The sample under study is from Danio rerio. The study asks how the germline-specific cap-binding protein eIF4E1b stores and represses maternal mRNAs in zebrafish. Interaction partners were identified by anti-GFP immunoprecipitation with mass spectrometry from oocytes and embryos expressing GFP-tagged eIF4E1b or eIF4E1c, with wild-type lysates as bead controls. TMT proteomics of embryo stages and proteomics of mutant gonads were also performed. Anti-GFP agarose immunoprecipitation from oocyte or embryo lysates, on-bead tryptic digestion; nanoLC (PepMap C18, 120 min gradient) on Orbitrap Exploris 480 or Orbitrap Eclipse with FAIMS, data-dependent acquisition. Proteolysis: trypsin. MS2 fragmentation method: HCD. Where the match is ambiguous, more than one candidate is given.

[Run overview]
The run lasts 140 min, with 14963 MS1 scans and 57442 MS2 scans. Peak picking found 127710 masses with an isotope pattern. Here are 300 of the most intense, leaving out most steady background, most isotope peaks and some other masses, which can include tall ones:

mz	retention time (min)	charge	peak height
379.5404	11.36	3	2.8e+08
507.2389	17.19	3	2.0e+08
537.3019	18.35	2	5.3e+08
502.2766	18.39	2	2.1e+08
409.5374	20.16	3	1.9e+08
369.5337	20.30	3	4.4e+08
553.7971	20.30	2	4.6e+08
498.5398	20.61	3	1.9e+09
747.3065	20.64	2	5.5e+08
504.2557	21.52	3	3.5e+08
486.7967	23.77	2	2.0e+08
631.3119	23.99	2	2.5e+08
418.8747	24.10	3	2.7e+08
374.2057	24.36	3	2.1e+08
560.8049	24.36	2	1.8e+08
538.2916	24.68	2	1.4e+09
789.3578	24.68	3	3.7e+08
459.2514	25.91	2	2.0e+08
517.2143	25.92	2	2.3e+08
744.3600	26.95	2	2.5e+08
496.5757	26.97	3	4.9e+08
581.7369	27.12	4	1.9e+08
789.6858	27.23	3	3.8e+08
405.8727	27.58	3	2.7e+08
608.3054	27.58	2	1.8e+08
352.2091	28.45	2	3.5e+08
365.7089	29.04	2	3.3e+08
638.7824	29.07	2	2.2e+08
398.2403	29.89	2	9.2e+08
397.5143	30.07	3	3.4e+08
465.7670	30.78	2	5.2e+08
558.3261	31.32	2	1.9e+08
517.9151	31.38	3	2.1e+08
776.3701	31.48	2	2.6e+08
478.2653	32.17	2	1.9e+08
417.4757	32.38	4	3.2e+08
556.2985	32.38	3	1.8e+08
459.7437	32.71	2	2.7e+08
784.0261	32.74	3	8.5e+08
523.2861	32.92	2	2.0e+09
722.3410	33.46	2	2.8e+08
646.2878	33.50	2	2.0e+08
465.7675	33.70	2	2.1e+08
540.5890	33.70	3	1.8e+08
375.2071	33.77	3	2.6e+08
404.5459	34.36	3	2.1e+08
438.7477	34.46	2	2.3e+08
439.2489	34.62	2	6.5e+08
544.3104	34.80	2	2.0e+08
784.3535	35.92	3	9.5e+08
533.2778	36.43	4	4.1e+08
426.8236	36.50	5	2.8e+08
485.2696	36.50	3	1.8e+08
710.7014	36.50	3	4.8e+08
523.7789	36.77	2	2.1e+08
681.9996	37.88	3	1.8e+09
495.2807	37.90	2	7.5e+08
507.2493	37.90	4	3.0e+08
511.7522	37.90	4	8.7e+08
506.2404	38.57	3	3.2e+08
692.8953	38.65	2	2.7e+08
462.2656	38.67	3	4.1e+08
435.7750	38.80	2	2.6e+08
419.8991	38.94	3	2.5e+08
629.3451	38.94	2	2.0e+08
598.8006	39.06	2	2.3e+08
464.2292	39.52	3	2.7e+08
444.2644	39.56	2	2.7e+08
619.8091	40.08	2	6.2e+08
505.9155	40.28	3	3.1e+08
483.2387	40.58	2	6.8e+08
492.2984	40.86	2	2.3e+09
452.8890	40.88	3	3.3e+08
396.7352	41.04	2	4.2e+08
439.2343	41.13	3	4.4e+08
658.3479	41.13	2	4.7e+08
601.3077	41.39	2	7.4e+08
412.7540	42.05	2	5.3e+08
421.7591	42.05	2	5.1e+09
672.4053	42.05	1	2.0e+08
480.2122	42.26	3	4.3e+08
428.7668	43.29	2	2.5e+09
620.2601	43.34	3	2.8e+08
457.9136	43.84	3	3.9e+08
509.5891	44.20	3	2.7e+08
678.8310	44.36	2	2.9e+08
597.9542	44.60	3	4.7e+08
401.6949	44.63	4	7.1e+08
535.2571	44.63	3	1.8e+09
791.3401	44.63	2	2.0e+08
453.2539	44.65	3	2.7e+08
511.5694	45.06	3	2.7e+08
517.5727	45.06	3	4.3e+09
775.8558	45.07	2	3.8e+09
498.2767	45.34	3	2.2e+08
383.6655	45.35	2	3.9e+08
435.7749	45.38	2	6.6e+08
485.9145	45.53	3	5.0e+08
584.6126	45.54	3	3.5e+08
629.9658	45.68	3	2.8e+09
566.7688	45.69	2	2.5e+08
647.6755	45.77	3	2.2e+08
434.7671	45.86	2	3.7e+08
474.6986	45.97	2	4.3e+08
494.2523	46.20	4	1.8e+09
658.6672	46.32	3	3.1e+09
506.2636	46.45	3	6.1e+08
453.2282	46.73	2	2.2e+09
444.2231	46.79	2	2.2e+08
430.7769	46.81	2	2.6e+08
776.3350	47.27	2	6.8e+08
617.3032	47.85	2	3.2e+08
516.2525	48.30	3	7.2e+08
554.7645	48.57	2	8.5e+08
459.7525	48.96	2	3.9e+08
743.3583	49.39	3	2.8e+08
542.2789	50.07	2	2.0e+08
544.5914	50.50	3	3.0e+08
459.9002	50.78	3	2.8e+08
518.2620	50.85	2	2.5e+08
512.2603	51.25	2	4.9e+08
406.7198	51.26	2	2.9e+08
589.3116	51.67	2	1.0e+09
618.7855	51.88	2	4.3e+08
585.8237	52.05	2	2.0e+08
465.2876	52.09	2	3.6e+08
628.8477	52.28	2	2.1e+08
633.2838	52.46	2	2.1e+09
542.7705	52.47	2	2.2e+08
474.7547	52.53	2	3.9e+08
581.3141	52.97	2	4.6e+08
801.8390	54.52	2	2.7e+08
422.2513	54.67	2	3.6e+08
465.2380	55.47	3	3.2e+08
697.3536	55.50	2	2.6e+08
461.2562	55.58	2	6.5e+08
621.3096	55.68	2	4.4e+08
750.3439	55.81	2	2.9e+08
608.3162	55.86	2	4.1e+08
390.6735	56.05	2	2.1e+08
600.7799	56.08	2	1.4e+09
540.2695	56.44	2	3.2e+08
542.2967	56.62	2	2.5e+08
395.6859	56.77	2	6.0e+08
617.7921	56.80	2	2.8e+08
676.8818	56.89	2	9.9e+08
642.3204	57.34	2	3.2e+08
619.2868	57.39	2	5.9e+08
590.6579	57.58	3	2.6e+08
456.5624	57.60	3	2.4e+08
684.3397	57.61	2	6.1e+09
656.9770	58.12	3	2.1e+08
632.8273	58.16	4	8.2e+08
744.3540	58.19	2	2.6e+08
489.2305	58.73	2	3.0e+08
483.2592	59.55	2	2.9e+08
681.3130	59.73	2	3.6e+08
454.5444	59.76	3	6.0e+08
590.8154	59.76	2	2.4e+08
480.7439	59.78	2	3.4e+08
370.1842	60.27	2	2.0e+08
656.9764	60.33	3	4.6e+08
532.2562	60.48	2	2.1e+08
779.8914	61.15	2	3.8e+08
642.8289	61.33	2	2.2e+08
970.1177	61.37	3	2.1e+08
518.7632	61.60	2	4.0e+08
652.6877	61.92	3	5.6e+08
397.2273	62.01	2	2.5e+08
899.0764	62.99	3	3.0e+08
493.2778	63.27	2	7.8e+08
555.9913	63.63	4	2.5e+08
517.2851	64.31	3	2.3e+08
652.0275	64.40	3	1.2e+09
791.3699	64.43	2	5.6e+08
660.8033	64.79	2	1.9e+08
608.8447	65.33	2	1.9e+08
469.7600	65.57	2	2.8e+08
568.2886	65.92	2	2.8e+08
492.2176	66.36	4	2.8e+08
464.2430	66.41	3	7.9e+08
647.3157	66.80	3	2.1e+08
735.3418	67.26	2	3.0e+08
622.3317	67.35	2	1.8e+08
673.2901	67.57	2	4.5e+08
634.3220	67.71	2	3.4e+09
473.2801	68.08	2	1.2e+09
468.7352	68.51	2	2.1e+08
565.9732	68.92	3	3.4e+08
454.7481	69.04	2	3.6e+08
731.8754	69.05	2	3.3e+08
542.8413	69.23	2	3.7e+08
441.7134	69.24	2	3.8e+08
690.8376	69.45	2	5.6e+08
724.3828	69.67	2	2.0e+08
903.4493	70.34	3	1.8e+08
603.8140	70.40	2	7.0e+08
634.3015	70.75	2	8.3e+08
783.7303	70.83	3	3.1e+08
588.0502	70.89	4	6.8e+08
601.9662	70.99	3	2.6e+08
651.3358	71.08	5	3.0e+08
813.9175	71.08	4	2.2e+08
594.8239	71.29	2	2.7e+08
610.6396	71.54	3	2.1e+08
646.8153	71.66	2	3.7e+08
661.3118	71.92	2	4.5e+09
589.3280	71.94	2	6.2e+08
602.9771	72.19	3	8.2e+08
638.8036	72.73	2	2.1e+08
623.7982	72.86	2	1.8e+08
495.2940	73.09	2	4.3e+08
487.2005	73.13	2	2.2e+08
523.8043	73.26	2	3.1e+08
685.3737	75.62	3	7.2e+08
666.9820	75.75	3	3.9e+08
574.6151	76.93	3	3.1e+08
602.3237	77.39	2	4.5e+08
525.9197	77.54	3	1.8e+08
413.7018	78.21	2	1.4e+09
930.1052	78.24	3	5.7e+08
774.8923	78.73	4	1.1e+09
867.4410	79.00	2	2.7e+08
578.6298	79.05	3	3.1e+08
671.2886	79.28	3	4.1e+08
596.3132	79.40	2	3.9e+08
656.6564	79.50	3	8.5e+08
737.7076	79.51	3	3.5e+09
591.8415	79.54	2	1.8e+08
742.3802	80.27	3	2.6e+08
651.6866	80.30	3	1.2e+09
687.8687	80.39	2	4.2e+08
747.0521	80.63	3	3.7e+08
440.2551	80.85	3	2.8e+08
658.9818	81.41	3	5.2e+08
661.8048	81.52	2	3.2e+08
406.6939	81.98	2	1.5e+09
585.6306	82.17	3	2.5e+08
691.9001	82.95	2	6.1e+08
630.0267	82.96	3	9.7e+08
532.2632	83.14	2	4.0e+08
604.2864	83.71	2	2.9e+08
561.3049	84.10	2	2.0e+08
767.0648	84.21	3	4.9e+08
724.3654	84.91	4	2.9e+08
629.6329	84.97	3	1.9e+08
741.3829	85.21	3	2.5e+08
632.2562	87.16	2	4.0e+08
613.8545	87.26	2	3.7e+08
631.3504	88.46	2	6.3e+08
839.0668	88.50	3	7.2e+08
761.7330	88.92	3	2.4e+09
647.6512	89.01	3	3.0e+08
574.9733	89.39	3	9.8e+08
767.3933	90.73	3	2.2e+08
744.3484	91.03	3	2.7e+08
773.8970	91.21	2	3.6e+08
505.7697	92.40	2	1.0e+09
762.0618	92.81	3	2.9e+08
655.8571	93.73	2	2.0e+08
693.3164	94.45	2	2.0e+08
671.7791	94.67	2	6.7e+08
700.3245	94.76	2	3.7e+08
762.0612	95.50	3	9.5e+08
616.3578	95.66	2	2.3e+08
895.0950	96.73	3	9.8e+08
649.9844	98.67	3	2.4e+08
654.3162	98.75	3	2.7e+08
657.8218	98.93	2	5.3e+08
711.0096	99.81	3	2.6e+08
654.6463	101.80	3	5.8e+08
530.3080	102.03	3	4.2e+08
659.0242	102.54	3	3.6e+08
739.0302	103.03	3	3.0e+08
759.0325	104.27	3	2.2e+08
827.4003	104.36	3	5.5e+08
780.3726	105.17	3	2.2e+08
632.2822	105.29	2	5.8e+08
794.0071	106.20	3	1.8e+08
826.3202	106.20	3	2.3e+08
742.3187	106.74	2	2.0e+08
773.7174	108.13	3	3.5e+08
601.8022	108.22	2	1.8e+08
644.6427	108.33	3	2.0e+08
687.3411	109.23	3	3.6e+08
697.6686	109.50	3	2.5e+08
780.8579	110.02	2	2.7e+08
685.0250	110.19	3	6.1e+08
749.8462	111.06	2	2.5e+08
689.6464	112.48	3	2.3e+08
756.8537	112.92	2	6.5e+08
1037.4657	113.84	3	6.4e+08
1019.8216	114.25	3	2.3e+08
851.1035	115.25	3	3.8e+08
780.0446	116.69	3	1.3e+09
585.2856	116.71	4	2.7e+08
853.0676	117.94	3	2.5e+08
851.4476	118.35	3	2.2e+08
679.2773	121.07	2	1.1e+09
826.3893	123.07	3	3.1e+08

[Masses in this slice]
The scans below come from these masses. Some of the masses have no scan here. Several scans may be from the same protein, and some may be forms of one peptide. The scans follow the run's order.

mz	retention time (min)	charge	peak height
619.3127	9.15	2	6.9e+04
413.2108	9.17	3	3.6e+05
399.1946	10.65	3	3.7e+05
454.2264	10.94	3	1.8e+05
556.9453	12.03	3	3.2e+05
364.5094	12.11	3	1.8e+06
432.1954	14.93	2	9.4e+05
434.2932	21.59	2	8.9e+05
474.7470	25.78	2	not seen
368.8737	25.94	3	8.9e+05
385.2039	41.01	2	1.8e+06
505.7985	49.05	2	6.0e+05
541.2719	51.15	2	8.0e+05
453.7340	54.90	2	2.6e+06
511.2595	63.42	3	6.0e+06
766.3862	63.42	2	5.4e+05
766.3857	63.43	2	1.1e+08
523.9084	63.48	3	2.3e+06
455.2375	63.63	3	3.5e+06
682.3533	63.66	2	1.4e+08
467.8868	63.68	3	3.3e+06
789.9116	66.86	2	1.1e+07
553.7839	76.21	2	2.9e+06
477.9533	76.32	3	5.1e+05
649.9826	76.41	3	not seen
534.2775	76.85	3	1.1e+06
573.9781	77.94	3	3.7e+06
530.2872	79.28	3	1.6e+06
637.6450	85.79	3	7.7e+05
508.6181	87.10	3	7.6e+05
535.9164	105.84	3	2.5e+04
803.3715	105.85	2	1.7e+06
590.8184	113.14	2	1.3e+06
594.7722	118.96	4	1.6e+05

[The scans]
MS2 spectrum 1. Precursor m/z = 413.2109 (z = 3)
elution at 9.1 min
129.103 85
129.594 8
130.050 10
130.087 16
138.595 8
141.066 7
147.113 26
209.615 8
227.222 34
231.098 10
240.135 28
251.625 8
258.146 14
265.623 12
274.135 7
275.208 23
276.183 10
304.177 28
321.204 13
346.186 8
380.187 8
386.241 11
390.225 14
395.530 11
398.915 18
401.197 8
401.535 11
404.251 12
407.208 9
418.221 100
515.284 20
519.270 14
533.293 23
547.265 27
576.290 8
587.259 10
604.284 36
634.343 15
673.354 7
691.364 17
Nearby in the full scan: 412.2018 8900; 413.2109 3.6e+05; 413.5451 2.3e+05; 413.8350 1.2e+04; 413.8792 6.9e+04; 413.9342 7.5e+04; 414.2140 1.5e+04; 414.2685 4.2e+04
What each peak is: y1 = 147.113, y2 = 275.208, y3 = 404.251, y4 = 533.293, y5 = 634.343, y6 = 691.364, y6^2 = 346.186, b2 = 304.177, b3 = 418.221, b3^2 = 209.615, b4 = 547.265, b4^2 = 274.135, b5 = 604.284, y1-18 = 129.103, y1-17 = 130.087, y2-17^2 = 129.594, y3-18 = 386.241, y4-18 = 515.284, y4-18^2 = 258.146, y6-18 = 673.354, b3-17 = 401.197, b4-17^2 = 265.623, b5-17 = 587.259, a2 = 276.183, a3 = 390.225, a4 = 519.270, a5 = 576.290, prec-18^3 = 407.208, TE internal = 231.098
Best candidate: RFNEGTEEKK
Confidence in the match: confident
Close rivals: none

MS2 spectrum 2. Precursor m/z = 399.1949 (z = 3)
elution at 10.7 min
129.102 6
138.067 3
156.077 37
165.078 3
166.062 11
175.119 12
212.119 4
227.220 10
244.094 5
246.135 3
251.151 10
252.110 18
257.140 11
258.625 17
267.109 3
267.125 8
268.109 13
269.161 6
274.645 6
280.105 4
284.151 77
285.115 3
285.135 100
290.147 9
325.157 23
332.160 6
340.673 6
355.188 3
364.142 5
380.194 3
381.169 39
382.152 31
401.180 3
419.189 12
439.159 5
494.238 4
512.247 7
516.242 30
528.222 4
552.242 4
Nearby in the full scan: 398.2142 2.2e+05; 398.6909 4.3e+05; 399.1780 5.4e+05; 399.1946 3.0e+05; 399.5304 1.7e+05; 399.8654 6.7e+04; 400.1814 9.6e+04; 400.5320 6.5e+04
What each peak is: y1 = 175.119, y2 = 290.147, y3 = 419.189, y4 = 516.242, y4^2 = 258.625, b6^2 = 340.673, y3-18 = 401.180, b4-17^2 = 246.135, b5-17^2 = 274.645, b6-17^2 = 332.160, b7-18^2 = 380.194
Best candidate: KLHEGDPEDR
Confidence in the match: probable
Close rivals: none

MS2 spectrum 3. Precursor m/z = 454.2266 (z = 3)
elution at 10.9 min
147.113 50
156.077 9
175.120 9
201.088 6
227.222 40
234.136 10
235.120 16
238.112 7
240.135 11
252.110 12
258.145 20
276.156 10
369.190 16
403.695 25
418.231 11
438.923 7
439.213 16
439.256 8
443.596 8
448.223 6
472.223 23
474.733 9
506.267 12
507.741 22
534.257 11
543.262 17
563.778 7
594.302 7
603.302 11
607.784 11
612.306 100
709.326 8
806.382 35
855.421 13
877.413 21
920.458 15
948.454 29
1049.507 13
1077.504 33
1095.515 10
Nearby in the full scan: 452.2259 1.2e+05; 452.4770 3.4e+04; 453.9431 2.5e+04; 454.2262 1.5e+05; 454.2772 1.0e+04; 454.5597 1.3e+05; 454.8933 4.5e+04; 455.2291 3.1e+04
What each peak is: y1 = 147.113, y2 = 276.156, y4 = 418.231, y8 = 855.421, y9^2 = 506.267, y10^2 = 563.778, y11^2 = 612.306, b2 = 235.120, b5 = 603.302, b8^2 = 472.223, b9^2 = 507.741, b10^2 = 543.262, b11^2 = 607.784, y2-18 = 258.145, b10-18^2 = 534.257, prec-18^3 = 448.223, AE internal = 201.088, PDR internal = 369.190
Best candidate: HPDRPPQDAAEK
Confidence in the match: confident
Close rivals: none

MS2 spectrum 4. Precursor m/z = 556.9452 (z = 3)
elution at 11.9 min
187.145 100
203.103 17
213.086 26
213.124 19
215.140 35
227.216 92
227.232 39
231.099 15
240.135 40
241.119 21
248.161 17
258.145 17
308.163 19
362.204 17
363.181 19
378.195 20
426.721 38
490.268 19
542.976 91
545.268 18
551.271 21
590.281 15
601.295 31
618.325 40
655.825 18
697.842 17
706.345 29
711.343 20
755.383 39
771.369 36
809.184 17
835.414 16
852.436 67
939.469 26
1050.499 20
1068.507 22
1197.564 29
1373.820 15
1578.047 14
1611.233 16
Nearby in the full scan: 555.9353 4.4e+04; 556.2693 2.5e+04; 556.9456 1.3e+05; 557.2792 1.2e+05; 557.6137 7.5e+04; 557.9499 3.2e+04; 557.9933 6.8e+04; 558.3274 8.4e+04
What each peak is: y2 = 248.161, y3 = 362.204, y4 = 490.268, y5 = 618.325, y6 = 755.383, y6^2 = 378.195, y7 = 852.436, y7^2 = 426.721, y8 = 939.469, y9 = 1068.507, y10 = 1197.564, y11^2 = 655.825, y12^2 = 706.345, b2 = 258.145, b10^2 = 590.281, b12^2 = 711.343, y5-17 = 601.295, y7-17 = 835.414, y9-18 = 1050.499, y12-17^2 = 697.842, b2-18 = 240.135, b2-17 = 241.119, prec-17^3 = 551.271, TL-28 internal = 187.145, ET-28 internal = 203.103, ET-18 internal = 213.086, TL internal = 215.140, ET internal = 231.099, PHQ internal = 363.181
Best candidate: KETLEESPHQQNTK
Confidence in the match: confident
Close rivals: none

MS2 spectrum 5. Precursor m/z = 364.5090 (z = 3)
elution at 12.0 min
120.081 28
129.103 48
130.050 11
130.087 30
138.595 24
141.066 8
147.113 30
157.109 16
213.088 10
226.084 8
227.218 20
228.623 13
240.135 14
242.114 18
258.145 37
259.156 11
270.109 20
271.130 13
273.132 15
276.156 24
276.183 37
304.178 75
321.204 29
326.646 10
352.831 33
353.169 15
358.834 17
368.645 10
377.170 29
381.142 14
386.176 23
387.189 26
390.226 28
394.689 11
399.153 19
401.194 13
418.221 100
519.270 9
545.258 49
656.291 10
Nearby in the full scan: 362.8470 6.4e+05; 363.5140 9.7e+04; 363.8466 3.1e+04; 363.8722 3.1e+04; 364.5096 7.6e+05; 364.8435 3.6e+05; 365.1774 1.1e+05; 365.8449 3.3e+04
What each peak is: y1 = 147.113, y2 = 258.145, y3 = 387.189, y5 = 545.258, y5^2 = 273.132, b2 = 304.178, b3 = 418.221, b6^2 = 353.169, y1-18 = 129.103, y1-17 = 130.087, y2-18 = 240.135, y6-18 = 656.291, b3-17 = 401.194, a2 = 276.183, a3 = 390.226, prec-17^3 = 358.834, GTEE[Dehydrated] internal = 399.153, Imm-F = 120.081
Best candidate: RFNEGTEE[Dehydrated]K
Confidence in the match: unlikely
Close rivals: RFNEGT[Dehydrated]EEK (unlikely); RFNEGTE[Dehydrated]EK (unlikely)
These differ only in where the modification sits.

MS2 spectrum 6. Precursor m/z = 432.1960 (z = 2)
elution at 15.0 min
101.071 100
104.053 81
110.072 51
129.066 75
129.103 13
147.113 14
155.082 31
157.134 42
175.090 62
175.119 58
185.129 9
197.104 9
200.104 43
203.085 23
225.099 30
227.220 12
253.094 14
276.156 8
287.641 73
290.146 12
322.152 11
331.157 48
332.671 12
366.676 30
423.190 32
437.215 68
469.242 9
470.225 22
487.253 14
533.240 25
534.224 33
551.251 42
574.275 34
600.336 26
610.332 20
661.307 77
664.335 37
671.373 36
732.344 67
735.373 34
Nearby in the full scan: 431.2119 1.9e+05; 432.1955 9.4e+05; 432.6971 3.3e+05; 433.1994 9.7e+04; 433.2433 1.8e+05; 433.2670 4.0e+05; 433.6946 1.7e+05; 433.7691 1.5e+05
What each peak is: no assignments
Best candidate: not identified

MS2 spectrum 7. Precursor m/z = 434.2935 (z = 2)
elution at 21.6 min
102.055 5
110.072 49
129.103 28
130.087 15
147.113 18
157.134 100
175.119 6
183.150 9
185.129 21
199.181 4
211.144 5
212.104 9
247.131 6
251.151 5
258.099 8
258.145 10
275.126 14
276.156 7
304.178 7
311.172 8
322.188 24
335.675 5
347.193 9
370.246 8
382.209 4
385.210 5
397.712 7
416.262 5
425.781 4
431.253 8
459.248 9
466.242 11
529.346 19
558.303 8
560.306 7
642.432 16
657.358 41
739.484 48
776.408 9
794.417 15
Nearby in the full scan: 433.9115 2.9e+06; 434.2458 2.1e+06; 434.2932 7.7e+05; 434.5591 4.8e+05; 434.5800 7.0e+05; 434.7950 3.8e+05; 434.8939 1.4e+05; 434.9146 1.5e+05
What each peak is: y1 = 175.119, y3 = 416.262, y4 = 529.346, y5 = 642.432, y6 = 739.484, y6^2 = 370.246, prec-17^2 = 425.781
Best candidate: KPILIQR
Confidence in the match: confident
Close rivals: none

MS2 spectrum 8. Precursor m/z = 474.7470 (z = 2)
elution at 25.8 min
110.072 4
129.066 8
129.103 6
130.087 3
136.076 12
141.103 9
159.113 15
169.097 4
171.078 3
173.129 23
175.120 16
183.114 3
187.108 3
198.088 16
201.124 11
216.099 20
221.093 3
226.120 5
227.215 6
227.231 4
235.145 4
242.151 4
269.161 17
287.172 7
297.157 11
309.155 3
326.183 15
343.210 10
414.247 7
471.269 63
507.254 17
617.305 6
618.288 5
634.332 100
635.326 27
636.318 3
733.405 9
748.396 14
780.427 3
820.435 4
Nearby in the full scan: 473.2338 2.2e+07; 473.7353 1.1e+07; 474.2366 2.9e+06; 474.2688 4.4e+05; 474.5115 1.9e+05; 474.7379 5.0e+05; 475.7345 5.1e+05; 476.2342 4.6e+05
What each peak is: y1 = 175.120, y3 = 343.210, y4 = 414.247, y5 = 471.269, y6 = 634.332, y7 = 733.405, y8 = 820.435, b2 = 129.066, b3 = 216.099, y3-17 = 326.183, y6-17 = 617.305, y6-17^2 = 309.155, b3-18 = 198.088, b4-18 = 297.157, AP-28 internal = 141.103, SV-28 internal = 159.113, AP internal = 169.097, SV internal = 187.108, YG internal = 221.093, GAP internal = 226.120, Imm-Y = 136.076
Best candidate: AGSVYGAPAR
Confidence in the match: probable
Close rivals: none

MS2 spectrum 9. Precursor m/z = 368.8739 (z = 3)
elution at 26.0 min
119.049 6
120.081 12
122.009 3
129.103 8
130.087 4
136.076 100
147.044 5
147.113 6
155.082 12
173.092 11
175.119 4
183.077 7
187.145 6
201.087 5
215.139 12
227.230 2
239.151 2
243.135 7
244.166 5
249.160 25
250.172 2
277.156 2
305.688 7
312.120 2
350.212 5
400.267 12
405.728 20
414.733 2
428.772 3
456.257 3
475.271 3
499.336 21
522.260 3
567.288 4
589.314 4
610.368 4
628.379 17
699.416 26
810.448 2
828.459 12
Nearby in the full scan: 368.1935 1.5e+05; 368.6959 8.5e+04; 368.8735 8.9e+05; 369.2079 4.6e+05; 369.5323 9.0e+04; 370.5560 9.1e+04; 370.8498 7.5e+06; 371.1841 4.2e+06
What each peak is: y1 = 147.113, y2 = 244.166, y3 = 400.267, y4 = 499.336, y4^2 = 250.172, y5 = 628.379, y6 = 699.416, y6^2 = 350.212, y7 = 828.459, y7^2 = 414.733, b2 = 277.156, y1-18 = 129.103, y1-17 = 130.087, y5-18 = 610.368, y5-18^2 = 305.688, y7-18 = 810.448, y7-18^2 = 405.728, a2 = 249.160, EA-28 internal = 173.092, EA-18 internal = 183.077, EA internal = 201.087, IE-28 internal = 215.139, IE internal = 243.135, AEVR internal = 456.257, Imm-Y = 136.076
Best candidate: YIEAEVRPK
Confidence in the match: confident
Close rivals: none

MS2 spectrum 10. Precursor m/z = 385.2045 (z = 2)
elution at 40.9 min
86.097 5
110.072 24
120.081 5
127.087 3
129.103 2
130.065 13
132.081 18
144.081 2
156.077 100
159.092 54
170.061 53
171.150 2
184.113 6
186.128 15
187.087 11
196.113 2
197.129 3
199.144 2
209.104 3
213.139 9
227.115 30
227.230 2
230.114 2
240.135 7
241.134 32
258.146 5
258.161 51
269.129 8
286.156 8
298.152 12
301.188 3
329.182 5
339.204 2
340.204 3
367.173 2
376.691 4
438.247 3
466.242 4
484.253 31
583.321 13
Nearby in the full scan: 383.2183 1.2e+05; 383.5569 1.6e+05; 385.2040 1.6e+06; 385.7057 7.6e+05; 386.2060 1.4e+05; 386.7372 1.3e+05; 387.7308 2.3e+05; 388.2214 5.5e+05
What each peak is: no assignments
Best candidate: unassigned

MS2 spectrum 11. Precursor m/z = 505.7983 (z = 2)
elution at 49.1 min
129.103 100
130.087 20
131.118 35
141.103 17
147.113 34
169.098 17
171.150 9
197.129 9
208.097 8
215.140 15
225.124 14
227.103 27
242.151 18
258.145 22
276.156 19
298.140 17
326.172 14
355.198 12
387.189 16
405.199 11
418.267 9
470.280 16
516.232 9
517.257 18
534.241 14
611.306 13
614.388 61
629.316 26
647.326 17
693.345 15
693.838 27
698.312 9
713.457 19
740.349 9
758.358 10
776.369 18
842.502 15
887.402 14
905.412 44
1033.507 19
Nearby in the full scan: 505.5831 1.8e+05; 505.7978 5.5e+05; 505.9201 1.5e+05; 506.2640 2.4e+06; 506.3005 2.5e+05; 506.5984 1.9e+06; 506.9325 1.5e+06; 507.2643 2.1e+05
What each peak is: y1 = 147.113, y4 = 418.267, y6 = 614.388, y7 = 713.457, y8 = 842.502, y9^2 = 470.280, b2 = 169.098, b3 = 298.140, y1-18 = 129.103, y1-17 = 130.087, a2 = 141.103, VSA internal = 258.145, PEV internal = 326.172, PVSA internal = 355.198
Best candidate: APEVPVSALK
Confidence in the match: confident
Close rivals: none
Probably mixed in: LQELKEELEEEK (3+), giving b2 = 242.151, y2 = 276.156, y3 = 405.199, y4 = 534.241, y5 = 647.326, y6 = 776.369, y7 = 905.412, y8 = 1033.507

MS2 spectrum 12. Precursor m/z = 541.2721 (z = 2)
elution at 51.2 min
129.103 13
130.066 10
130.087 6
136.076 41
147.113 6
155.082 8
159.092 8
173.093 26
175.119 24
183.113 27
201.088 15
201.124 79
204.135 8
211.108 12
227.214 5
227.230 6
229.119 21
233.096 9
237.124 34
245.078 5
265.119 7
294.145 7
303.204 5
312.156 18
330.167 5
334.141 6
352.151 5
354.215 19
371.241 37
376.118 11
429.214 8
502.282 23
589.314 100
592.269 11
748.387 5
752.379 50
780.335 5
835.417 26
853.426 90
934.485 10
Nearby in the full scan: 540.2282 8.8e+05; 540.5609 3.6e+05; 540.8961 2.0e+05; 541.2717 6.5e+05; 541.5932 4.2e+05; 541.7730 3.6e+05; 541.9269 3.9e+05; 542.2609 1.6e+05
What each peak is: y1 = 175.119, y3 = 371.241, y4 = 502.282, y5 = 589.314, y6 = 752.379, y7 = 853.426, b2 = 229.119, b3 = 330.167, y3-17 = 354.215, y7-18 = 835.417, y8-18 = 934.485, b2-18 = 211.108, b3-18 = 312.156, a2 = 201.124, TY-28 internal = 237.124, TY internal = 265.119, TYS-18 internal = 334.141, TYS internal = 352.151, Imm-Y = 136.076
Best candidate: EVTYSMPVR
Confidence in the match: confident
Close rivals: none

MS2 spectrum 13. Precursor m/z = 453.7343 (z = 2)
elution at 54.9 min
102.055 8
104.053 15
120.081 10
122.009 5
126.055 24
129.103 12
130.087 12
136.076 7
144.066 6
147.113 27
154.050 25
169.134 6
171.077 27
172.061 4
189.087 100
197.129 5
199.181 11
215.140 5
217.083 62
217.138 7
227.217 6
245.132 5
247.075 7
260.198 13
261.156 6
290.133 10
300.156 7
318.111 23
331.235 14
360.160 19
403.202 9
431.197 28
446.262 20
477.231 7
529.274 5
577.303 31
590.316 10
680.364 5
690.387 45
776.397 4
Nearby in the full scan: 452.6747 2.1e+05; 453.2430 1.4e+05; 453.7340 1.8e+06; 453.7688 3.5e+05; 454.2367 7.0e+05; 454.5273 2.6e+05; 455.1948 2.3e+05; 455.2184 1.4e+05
What each peak is: y1 = 147.113, y2 = 260.198, y3 = 331.235, y4 = 446.262, y5 = 577.303, y6 = 690.387, b2 = 217.083, y1-18 = 129.103, y1-17 = 130.087, a2 = 189.087, LM-28 internal = 217.138, LM internal = 245.132, MD internal = 247.075, DAI internal = 300.156, MDA internal = 318.111, LMD internal = 360.160, LMDA internal = 431.197, Imm-E = 102.055, Imm-M = 104.053
Best candidate: SELMDAIK
Confidence in the match: confident
Close rivals: none

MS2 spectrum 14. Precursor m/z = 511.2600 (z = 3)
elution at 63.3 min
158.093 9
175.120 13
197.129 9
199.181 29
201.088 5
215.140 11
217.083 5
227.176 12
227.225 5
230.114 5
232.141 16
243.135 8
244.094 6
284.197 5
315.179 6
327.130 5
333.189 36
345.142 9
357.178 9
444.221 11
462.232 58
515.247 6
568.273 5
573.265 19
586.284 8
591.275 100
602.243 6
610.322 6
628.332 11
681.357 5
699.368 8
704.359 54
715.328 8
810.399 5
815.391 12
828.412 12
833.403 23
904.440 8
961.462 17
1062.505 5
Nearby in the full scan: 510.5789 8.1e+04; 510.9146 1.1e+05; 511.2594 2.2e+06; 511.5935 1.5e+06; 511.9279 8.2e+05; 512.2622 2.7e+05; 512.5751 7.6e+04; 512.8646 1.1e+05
What each peak is: y1 = 175.120, y2 = 232.141, y3 = 333.189, y4 = 462.232, y5 = 591.275, y6 = 704.359, y7 = 833.403, y8 = 904.440, y9 = 961.462, y10 = 1062.505, b2 = 227.176, b3 = 284.197, b7 = 628.332, b8 = 699.368, b9 = 828.412, y1-17 = 158.093, y3-18 = 315.179, y4-18 = 444.221, y5-18 = 573.265, y7-18 = 815.391, b7-18 = 610.322, b8-18 = 681.357, b9-18 = 810.399, a2 = 199.181, AE internal = 201.088, EL-28 internal = 215.140, DT internal = 217.083, TGA internal = 230.114, EL internal = 243.135, GAD internal = 244.094, GADT internal = 345.142, LGAD internal = 357.178
Best candidate: ILGADTGAELEETGR
Confidence in the match: confident
Close rivals: none

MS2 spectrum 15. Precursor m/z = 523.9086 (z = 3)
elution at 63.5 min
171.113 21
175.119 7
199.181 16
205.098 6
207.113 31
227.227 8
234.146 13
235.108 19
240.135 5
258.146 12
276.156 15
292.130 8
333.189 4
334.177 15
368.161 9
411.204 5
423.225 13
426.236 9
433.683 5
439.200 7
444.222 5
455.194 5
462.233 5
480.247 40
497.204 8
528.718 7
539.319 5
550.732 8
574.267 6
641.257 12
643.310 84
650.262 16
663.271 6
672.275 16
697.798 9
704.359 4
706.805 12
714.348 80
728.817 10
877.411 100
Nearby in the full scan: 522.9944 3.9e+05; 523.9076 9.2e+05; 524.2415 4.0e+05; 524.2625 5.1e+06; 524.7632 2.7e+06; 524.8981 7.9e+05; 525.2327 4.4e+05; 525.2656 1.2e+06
What each peak is: y1 = 175.119, y3 = 333.189, y4 = 462.233, y6 = 704.359, y10^2 = 550.732, y13^2 = 672.275, y14^2 = 728.817, y4-18 = 444.222, y13-18^2 = 663.271, a2 = 199.181
Best candidate: ILGADTGAELEETGR and a calcium ion in place of two protons (+37.947 Da), position not fixed by the fragments
Confidence in the match: possible
Close rivals: none

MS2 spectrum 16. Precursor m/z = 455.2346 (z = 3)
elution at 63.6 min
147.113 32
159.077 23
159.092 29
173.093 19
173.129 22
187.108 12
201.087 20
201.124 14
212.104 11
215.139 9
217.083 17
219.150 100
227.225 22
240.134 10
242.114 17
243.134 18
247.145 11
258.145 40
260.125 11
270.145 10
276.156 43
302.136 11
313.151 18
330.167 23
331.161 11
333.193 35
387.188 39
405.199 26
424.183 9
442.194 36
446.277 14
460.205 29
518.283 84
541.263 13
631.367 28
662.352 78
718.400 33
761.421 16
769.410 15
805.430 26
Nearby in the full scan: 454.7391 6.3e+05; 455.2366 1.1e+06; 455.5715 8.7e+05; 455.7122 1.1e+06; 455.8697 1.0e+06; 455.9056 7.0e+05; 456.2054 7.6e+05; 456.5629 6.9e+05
What each peak is: y1 = 147.113, y2 = 276.156, y3 = 405.199, y4 = 518.283, y5 = 631.367, y6 = 718.400, y7 = 805.430, b2 = 159.077, b3 = 260.125, b4 = 331.161, b5 = 460.205, y2-18 = 258.145, y3-18 = 387.188, b3-18 = 242.114, b4-18 = 313.151, b5-18 = 442.194, b6-18 = 541.263, TA internal = 173.093, SI-28 internal = 173.129, VS internal = 187.108, AE internal = 201.087, SI internal = 201.124, LE-28 internal = 215.139, LE internal = 243.134, TAE internal = 302.136
Best candidate: TGTAEVSSILEEK
Confidence in the match: probable
Close rivals: none

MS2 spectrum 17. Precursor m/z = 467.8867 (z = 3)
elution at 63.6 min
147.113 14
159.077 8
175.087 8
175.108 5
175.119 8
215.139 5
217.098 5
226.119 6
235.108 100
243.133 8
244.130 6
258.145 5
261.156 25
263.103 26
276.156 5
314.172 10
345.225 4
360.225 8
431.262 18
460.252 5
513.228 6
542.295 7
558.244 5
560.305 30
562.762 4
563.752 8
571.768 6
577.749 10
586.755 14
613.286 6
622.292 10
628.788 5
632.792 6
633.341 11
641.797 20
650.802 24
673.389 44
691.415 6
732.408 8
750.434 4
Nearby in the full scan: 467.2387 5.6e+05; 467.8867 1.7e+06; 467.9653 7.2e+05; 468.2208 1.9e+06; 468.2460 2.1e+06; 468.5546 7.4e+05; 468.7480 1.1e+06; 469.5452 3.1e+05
What each peak is: y1 = 147.113, y2 = 276.156, y10^2 = 571.768, y11^2 = 622.292, y12^2 = 650.802, b2 = 159.077, y2-18 = 258.145, y10-18^2 = 562.762, y11-18^2 = 613.286, y12-18^2 = 641.797
Best candidate: TGTAEVSSILEEK and a calcium ion in place of two protons (+37.947 Da), position not fixed by the fragments
Confidence in the match: possible
Close rivals: none

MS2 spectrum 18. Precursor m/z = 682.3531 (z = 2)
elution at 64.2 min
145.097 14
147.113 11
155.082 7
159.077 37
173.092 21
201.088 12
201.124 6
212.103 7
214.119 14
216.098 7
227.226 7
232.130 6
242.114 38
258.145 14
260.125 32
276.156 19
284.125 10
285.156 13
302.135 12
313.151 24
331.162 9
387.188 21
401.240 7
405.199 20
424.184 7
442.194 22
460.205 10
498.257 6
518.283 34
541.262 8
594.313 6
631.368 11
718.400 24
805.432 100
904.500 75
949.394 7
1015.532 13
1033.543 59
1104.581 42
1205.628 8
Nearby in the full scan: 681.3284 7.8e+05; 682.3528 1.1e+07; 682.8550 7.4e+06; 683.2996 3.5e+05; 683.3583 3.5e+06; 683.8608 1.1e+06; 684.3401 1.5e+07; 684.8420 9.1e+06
The same neutral mass as scan 16, in a different charge state. Recurring here: that scan's b5, y1, y2, y3, y4, y5, y6 and y7.
What each peak is: y1 = 147.113, y2 = 276.156, y3 = 405.199, y4 = 518.283, y5 = 631.368, y6 = 718.400, y7 = 805.432, y8 = 904.500, y9 = 1033.543, y10 = 1104.581, y11 = 1205.628, b2 = 159.077, b3 = 260.125, b4 = 331.162, b5 = 460.205, y2-18 = 258.145, y3-18 = 387.188, y9-18 = 1015.532, y11-18^2 = 594.313, b3-18 = 242.114, b4-18 = 313.151, b5-18 = 442.194, b6-18 = 541.262, a3 = 232.130, TA-28 internal = 145.097, TA-18 internal = 155.082, TA internal = 173.092, AE internal = 201.088, SI internal = 201.124, TAE-18 internal = 284.125, TAE internal = 302.135, SSIL internal = 401.240
Best candidate: TGTAEVSSILEEK
Confidence in the match: confident
Close rivals: none

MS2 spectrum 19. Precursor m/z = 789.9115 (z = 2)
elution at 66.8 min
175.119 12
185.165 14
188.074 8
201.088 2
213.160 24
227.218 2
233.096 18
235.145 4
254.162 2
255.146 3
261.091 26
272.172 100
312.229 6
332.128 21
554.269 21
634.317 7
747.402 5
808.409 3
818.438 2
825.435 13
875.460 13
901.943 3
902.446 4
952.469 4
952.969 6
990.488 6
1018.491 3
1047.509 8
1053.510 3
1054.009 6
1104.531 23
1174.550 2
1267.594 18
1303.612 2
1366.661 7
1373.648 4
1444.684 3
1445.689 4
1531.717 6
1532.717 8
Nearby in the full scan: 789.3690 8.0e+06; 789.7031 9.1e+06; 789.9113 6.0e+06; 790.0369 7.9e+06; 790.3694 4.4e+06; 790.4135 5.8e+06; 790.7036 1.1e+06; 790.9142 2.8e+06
What each peak is: no assignments
Best candidate: none found

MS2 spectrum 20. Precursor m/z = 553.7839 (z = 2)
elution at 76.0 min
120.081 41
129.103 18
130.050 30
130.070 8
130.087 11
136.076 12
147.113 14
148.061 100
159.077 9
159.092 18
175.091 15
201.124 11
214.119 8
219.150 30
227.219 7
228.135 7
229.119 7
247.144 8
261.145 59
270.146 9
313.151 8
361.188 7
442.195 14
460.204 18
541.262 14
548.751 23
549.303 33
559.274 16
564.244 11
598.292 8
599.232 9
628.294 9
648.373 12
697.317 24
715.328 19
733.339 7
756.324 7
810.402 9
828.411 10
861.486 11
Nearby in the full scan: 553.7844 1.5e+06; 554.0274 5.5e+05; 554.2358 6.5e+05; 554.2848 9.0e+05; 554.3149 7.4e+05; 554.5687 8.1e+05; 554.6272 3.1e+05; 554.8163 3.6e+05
Relative to scan 18, this peptide measures about 257.14 Da lighter. Recurring here: that scan's b2 and b5. Moved by the same mass: that scan's y3 to 148.061 (y1 here), y4 to 261.145 (y2 here).
What each peak is: y1 = 148.061, y2 = 261.145, b2 = 159.077, b5 = 460.204, b6 = 559.274, b8 = 733.339, y1-18 = 130.050, b4-18 = 313.151, b5-18 = 442.195, b6-18 = 541.262, b7-18 = 628.294, b8-18 = 715.328, b9-18 = 828.411, SI internal = 201.124, EV internal = 229.119
Best candidate: TGTAEVSSILE
Confidence in the match: confident
Close rivals: none

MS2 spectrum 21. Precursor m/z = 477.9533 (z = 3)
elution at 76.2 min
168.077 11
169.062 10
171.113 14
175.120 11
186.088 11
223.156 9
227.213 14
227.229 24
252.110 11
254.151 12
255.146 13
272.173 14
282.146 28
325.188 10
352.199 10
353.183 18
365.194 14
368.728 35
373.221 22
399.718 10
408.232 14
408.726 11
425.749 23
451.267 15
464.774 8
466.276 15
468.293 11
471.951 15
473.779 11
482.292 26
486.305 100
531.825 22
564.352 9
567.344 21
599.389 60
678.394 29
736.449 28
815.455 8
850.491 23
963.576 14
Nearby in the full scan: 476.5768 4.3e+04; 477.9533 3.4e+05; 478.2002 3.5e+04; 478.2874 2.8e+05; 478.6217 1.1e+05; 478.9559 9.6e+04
What each peak is: y1 = 175.120, y2 = 272.173, y3 = 373.221, y4 = 486.305, y5 = 599.389, y6 = 736.449, y6^2 = 368.728, y7 = 850.491, y7^2 = 425.749, y8 = 963.576, y8^2 = 482.292, y9^2 = 531.825, y10^2 = 567.344, b2 = 186.088, b9^2 = 473.779, y2-17 = 255.146, y4-18 = 468.293, b2-18 = 168.077, b2-17 = 169.062, b3-17 = 282.146, b4-18 = 352.199, b4-17 = 353.183, b5-18 = 451.267, b6-18 = 564.352, b7-18 = 678.394, b8-18 = 815.455, b8-18^2 = 408.232, b8-17^2 = 408.726, b9-18^2 = 464.774, prec-18^3 = 471.951, GL internal = 171.113, NH internal = 252.110, LNH internal = 365.194
Best candidate: QGLAVLNHILTPR
Confidence in the match: confident
Close rivals: none

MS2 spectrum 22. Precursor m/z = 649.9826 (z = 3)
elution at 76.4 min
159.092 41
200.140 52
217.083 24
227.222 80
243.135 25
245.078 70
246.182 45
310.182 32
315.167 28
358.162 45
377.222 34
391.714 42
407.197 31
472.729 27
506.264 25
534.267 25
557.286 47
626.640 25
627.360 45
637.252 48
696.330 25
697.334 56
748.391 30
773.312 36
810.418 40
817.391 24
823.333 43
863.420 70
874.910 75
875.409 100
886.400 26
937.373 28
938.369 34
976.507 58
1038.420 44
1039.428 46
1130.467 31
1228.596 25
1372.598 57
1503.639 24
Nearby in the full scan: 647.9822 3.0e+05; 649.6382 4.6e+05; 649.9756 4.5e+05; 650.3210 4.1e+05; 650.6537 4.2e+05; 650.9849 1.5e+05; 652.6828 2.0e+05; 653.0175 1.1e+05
What each peak is: y2 = 246.182, y3 = 377.222, y4 = 506.264, y5^2 = 310.182, y6 = 748.391, y7 = 863.420, y8 = 976.507, y10 = 1228.596, y11^2 = 696.330, y13^2 = 817.391, y14^2 = 874.910, b2 = 200.140, b3 = 315.167, b5 = 557.286, b9-18^2 = 534.267, DEL internal = 358.162, y14^2 isotope = 875.409
Best candidate: AKDELYDHLDELEMVK
Confidence in the match: confident
Close rivals: none

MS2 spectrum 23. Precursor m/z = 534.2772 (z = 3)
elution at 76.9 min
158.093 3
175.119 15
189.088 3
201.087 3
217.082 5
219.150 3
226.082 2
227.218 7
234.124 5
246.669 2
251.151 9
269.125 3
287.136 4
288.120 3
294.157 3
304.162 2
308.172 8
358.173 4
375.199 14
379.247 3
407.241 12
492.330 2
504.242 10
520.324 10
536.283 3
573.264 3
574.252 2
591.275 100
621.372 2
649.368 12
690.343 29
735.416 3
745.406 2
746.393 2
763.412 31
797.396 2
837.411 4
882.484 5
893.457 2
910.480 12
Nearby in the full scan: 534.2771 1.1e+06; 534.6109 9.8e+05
What each peak is: y1 = 175.119, y2 = 304.162, y3 = 375.199, y4 = 504.242, y5 = 591.275, y6 = 690.343, y7 = 837.411, b2 = 251.151, b3 = 308.172, b4 = 407.241, b5 = 520.324, b6 = 649.368, b7 = 763.412, b8 = 910.480, y1-17 = 158.093, y2-17 = 287.136, y3-17 = 358.173, y5-18 = 573.264, y5-17 = 574.252, b7-18 = 745.406, b8-17 = 893.457, a4 = 379.247, a5 = 492.330, a6 = 621.372, a7 = 735.416, a8 = 882.484, SE-28 internal = 189.088, EA internal = 201.087, SE internal = 217.082, SEA internal = 288.120, HGV internal = 294.157
Best candidate: LHGVLENFVSEAER selected as M+1
Confidence in the match: confident
Close rivals: none

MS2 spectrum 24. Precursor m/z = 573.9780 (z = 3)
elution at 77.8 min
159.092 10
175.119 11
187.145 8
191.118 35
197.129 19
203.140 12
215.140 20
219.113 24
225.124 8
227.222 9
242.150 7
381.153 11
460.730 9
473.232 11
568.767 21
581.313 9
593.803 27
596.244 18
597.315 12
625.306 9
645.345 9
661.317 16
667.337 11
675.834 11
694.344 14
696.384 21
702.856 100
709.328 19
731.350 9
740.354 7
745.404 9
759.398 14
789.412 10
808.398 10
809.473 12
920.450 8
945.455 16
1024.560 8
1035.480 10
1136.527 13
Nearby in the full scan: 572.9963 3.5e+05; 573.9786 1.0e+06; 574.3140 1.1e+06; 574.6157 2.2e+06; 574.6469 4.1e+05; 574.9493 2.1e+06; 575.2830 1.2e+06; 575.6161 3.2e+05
What each peak is: y2 = 203.140, b2 = 219.113, b5 = 597.315, b6 = 696.384, b7 = 809.473, b9 = 1024.560, b10^2 = 581.313, b11^2 = 645.345, b12^2 = 702.856, b13^2 = 759.398, b12-17^2 = 694.344, a2 = 191.118, LQ internal = 242.150, HQD internal = 381.153
Best candidate: AFLQHVISQHQDLLA
Confidence in the match: confident
Close rivals: none

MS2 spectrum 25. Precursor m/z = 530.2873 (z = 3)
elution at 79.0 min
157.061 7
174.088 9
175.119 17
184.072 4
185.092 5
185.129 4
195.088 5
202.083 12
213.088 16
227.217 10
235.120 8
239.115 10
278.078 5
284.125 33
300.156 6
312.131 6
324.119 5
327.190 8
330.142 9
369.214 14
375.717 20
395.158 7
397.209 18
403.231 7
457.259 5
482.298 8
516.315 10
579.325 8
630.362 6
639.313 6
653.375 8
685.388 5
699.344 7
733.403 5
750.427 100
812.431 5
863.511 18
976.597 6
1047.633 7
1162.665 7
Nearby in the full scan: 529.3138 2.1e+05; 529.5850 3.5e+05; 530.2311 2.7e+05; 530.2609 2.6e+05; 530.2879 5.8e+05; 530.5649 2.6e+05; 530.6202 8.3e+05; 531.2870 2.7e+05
What each peak is: y1 = 175.119, y3 = 403.231, y4 = 516.315, y5 = 653.375, y5^2 = 327.190, y6 = 750.427, y6^2 = 375.717, y7 = 863.511, y8 = 976.597, y9 = 1047.633, y10 = 1162.665, y11^2 = 630.362, b2 = 202.083, b3 = 330.142, y6-17 = 733.403, y12-18^2 = 685.388, b2-18 = 184.072, b3-18 = 312.131, a2 = 174.088, PD-28 internal = 185.092, AL internal = 185.129, PD internal = 213.088, PH internal = 235.120, PDA internal = 284.125, DAL internal = 300.156, PDAL internal = 397.209
Best candidate: NSQPDALLPHLLDR
Confidence in the match: confident
Close rivals: none

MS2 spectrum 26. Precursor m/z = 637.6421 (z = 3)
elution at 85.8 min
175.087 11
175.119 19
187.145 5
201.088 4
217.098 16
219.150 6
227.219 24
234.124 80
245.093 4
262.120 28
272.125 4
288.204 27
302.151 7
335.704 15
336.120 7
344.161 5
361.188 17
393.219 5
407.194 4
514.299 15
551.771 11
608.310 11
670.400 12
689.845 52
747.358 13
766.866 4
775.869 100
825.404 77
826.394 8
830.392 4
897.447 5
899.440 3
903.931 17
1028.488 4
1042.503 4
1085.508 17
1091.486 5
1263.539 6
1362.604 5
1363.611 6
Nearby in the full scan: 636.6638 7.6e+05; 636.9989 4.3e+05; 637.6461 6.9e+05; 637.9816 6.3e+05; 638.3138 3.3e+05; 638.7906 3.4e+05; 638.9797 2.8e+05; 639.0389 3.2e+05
What each peak is: y1 = 175.119, y2 = 288.204, y4 = 514.299, y5 = 670.400, y5^2 = 335.704, y6^2 = 393.219, y9^2 = 551.771, y10^2 = 608.310, y11^2 = 689.845, y12^2 = 747.358, y13^2 = 775.869, y14^2 = 825.404, b2 = 262.120, b3 = 361.188, y7-17 = 897.447, y8-17 = 1028.488, y9-17 = 1085.508, y13-18^2 = 766.866, b2-17 = 245.093, b3-17 = 344.161, a2 = 234.124, VGD internal = 272.125, GDY internal = 336.120
Best candidate: NFVGDYLGMEDRPELR
Confidence in the match: confident
Close rivals: none

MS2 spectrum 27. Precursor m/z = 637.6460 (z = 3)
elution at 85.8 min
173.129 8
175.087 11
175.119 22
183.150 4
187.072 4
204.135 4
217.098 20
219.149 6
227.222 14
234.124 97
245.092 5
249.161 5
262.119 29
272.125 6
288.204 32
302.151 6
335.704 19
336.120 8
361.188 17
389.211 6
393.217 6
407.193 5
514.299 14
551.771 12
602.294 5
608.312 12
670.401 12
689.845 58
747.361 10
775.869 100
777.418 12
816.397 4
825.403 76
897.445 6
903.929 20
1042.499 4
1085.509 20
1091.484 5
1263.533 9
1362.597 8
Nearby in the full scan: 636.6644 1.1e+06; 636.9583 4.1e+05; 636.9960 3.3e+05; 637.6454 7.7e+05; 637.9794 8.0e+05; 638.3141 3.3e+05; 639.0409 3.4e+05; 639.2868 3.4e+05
Same precursor as scan 26 and at about the same time. Shared peaks include scan 26's y5^2, y6^2, y9^2, y10^2, y11^2, y12^2, y13^2 and y14^2.
What each peak is: y1 = 175.119, y2 = 288.204, y4 = 514.299, y5 = 670.401, y5^2 = 335.704, y6^2 = 393.217, y9^2 = 551.771, y10^2 = 608.312, y11^2 = 689.845, y12^2 = 747.361, y13^2 = 775.869, y14^2 = 825.403, b2 = 262.119, b3 = 361.188, y7-17 = 897.445, y9-17 = 1085.509, y14-18^2 = 816.397, b2-17 = 245.092, a2 = 234.124, VGD internal = 272.125, GDY internal = 336.120
Best candidate: NFVGDYLGMEDRPELR
Confidence in the match: probable
Close rivals: none

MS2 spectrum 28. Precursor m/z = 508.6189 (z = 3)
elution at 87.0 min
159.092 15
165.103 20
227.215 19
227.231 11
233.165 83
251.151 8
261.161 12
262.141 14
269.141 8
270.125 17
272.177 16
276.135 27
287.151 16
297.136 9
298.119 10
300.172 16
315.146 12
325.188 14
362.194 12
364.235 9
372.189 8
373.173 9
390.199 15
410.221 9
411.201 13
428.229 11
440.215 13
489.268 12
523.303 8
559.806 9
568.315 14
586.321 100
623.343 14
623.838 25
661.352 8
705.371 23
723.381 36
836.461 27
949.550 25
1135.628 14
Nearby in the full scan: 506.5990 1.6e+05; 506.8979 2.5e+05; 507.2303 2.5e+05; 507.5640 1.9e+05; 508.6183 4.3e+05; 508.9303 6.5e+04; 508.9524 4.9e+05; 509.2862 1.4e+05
What each peak is: y2 = 262.141, y3 = 390.199, y4 = 489.268, y5 = 586.321, y6 = 723.381, y6^2 = 362.194, y7 = 836.461, y8 = 949.550, y9 = 1135.628, y9^2 = 568.315, b2 = 261.161, y3-17 = 373.173, y6-18 = 705.371, y7-17^2 = 410.221, y9-17^2 = 559.806, y10-17^2 = 623.838, b3-17 = 372.189, b10-17^2 = 623.343, a2 = 233.165, IH internal = 251.151, WL-28 internal = 272.177, FQ internal = 276.135, QW-28 internal = 287.151, WL internal = 300.172, QW internal = 315.146, PVQ internal = 325.188, LIH internal = 364.235, QWL internal = 428.229, PVQD internal = 440.215, Imm-W = 159.092
Best candidate: LFQWLIHPVQDK
Confidence in the match: confident
Close rivals: none

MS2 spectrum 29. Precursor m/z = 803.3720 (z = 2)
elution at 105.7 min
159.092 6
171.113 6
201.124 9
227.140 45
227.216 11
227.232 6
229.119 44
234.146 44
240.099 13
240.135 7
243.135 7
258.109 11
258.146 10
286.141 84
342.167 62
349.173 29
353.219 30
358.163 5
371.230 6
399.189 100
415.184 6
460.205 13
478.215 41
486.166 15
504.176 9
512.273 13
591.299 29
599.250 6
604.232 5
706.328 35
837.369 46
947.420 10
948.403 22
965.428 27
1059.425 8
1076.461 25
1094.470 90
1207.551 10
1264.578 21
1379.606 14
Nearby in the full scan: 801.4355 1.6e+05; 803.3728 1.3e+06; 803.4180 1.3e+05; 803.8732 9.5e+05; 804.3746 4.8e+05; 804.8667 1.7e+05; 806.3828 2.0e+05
What each peak is: y2 = 234.146, y3 = 349.173, y4 = 478.215, y5 = 591.299, y6 = 706.328, y7 = 837.369, y8 = 965.428, y9 = 1094.470, y10 = 1207.551, y11 = 1264.578, y12 = 1379.606, b2 = 227.140, b3 = 342.167, b4 = 399.189, b5 = 512.273, y4-18 = 460.205, y8-18 = 947.420, y8-17 = 948.403, y9-18 = 1076.461, GI internal = 171.113, LD-28 internal = 201.124, LD internal = 229.119, EQ-18 internal = 240.099, IE internal = 243.135, EQ internal = 258.109, LDG internal = 286.141, DIE internal = 358.163, DGIE internal = 415.184, EQMD internal = 504.176
Best candidate: [Acetyl]-ALDGIEQMDIEDSK
Confidence in the match: confident
Close rivals: none

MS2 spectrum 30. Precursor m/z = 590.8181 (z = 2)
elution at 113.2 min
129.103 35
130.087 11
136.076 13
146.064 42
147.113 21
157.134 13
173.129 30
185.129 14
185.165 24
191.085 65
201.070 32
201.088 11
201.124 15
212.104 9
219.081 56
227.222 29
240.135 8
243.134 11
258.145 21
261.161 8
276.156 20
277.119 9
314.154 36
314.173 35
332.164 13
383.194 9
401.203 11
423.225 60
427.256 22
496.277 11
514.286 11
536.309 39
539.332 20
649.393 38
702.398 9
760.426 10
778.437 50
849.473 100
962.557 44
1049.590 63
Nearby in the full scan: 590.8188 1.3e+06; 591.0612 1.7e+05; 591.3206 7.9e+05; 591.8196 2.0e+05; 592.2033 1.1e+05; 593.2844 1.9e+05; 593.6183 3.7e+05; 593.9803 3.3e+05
What each peak is: y1 = 147.113, y2 = 276.156, y3 = 423.225, y4 = 536.309, y5 = 649.393, y6 = 778.437, y7 = 849.473, y8 = 962.557, y9 = 1049.590, b2 = 219.081, b3 = 332.164, y1-18 = 129.103, y1-17 = 130.087, y2-18 = 258.145, y6-18 = 760.426, b2-18 = 201.070, b3-18 = 314.154, a2 = 191.085, LA-28 internal = 157.134, SL-28 internal = 173.129, LA internal = 185.129, AE internal = 201.088, SL internal = 201.124, EL internal = 243.134, LF internal = 261.161, FE internal = 277.119, LAE internal = 314.173, SLAE internal = 401.203, LAEL internal = 427.256
Best candidate: MSLAELLFEK
Confidence in the match: confident
Close rivals: none

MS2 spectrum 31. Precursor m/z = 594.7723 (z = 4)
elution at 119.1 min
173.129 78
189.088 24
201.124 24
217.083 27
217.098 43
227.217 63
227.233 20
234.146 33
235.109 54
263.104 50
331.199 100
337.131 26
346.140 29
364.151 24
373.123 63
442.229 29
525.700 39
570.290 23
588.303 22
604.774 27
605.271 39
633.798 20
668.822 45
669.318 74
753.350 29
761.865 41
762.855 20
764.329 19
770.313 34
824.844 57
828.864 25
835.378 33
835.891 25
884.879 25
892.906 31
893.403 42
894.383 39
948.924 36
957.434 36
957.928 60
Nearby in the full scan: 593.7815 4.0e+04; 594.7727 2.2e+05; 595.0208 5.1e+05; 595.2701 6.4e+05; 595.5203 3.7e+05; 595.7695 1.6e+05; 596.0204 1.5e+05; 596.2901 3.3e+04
What each peak is: no assignments
Best candidate: unidentified

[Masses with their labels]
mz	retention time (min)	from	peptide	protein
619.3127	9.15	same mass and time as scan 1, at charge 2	RFNEGTEEKK	atp5fa1
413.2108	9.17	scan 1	RFNEGTEEKK	atp5fa1
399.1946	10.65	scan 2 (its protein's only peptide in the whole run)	KLHEGDPEDR	mrpl9 (rests on one peptide)
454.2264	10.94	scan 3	HPDRPPQDAAEK	si:ch73-181d5.4
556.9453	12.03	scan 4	KETLEESPHQQNTK	si:ch73-181d5.4
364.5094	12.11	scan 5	RFNEGTEE[Dehydrated]K (site uncertain)	atp5fa1
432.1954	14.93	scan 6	unassigned	-
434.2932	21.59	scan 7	KPILIQR	riox1
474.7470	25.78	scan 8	AGSVYGAPAR	riox1
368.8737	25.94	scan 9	YIEAEVRPK	hspa4a
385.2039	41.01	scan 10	unassigned	-
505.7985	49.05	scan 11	APEVPVSALK	si:ch73-181d5.4
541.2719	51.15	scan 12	EVTYSMPVR	myo1f
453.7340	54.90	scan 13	SELMDAIK	psmd6
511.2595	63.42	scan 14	ILGADTGAELEETGR	atp5fa1
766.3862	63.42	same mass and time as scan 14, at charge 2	ILGADTGAELEETGR	atp5fa1
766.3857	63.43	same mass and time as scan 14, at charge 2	ILGADTGAELEETGR	atp5fa1
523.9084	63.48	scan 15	ILGADTGAELEETGR + a calcium ion in place of two protons (+37.947 Da) (site open) (only a guess)	atp5fa1, if the peptide is right
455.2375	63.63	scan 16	TGTAEVSSILEEK	atp5fa1
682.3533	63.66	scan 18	TGTAEVSSILEEK	atp5fa1
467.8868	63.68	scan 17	TGTAEVSSILEEK, carrying a calcium ion in place of two protons (+37.947 Da) at an undetermined site (only a guess)	atp5fa1, if the peptide is right
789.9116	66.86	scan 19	unassigned	-
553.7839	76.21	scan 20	TGTAEVSSILE	atp5fa1
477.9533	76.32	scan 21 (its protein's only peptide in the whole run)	QGLAVLNHILTPR	agpat5 (rests on one peptide)
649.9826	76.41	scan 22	AKDELYDHLDELEMVK	hspa4a
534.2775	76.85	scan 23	LHGVLENFVSEAER selected as M+1	hspa4a
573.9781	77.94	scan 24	AFLQHVISQHQDLLA	atp5fa1
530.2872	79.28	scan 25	NSQPDALLPHLLDR	dock7
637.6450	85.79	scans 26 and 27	NFVGDYLGMEDRPELR	myo1f
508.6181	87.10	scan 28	LFQWLIHPVQDK	riox1
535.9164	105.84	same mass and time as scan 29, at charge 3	[Acetyl]-ALDGIEQMDIEDSK	psmc5
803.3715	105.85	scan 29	[Acetyl]-ALDGIEQMDIEDSK	psmc5
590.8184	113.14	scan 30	MSLAELLFEK	riox1
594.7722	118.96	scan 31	unassigned	-

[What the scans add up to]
- Scans 1, 5, 14, 16, 18, 20 and 24: 6 peptides of ATP synthase subunit alpha (atp5fa1, Q08BA1). These scans cover residues 45-72, 230-239 and 509-523 of its 551 residues. Scans 15 and 17 may belong here too.
- Scans 3, 4 and 11: 3 peptides of Death-inducer obliterator 1 (si:ch73-181d5.4, E7FB55). These scans cover residues 556-565, 1127-1138 and 1486-1499 of its 2142 residues.
- Scans 7, 8, 28 and 30: 4 peptides of Ribosomal oxygenase 1 (riox1, A3KP59). These scans cover residues 108-119, 129-135, 423-432 and 523-532 of its 544 residues.
- Scans 9, 22 and 23: 3 peptides of Heat shock 70 kDa protein 4a (hspa4a, Q7ZU46). These scans cover residues 633-646, 690-698 and 719-734 of its 833 residues.
- Scans 12, 26 and 27: 2 peptides of Osteoclast-stimulating factor 1 (myo1f, B0S6F2). These scans cover residues 736-751 and 963-971 of its 1095 residues.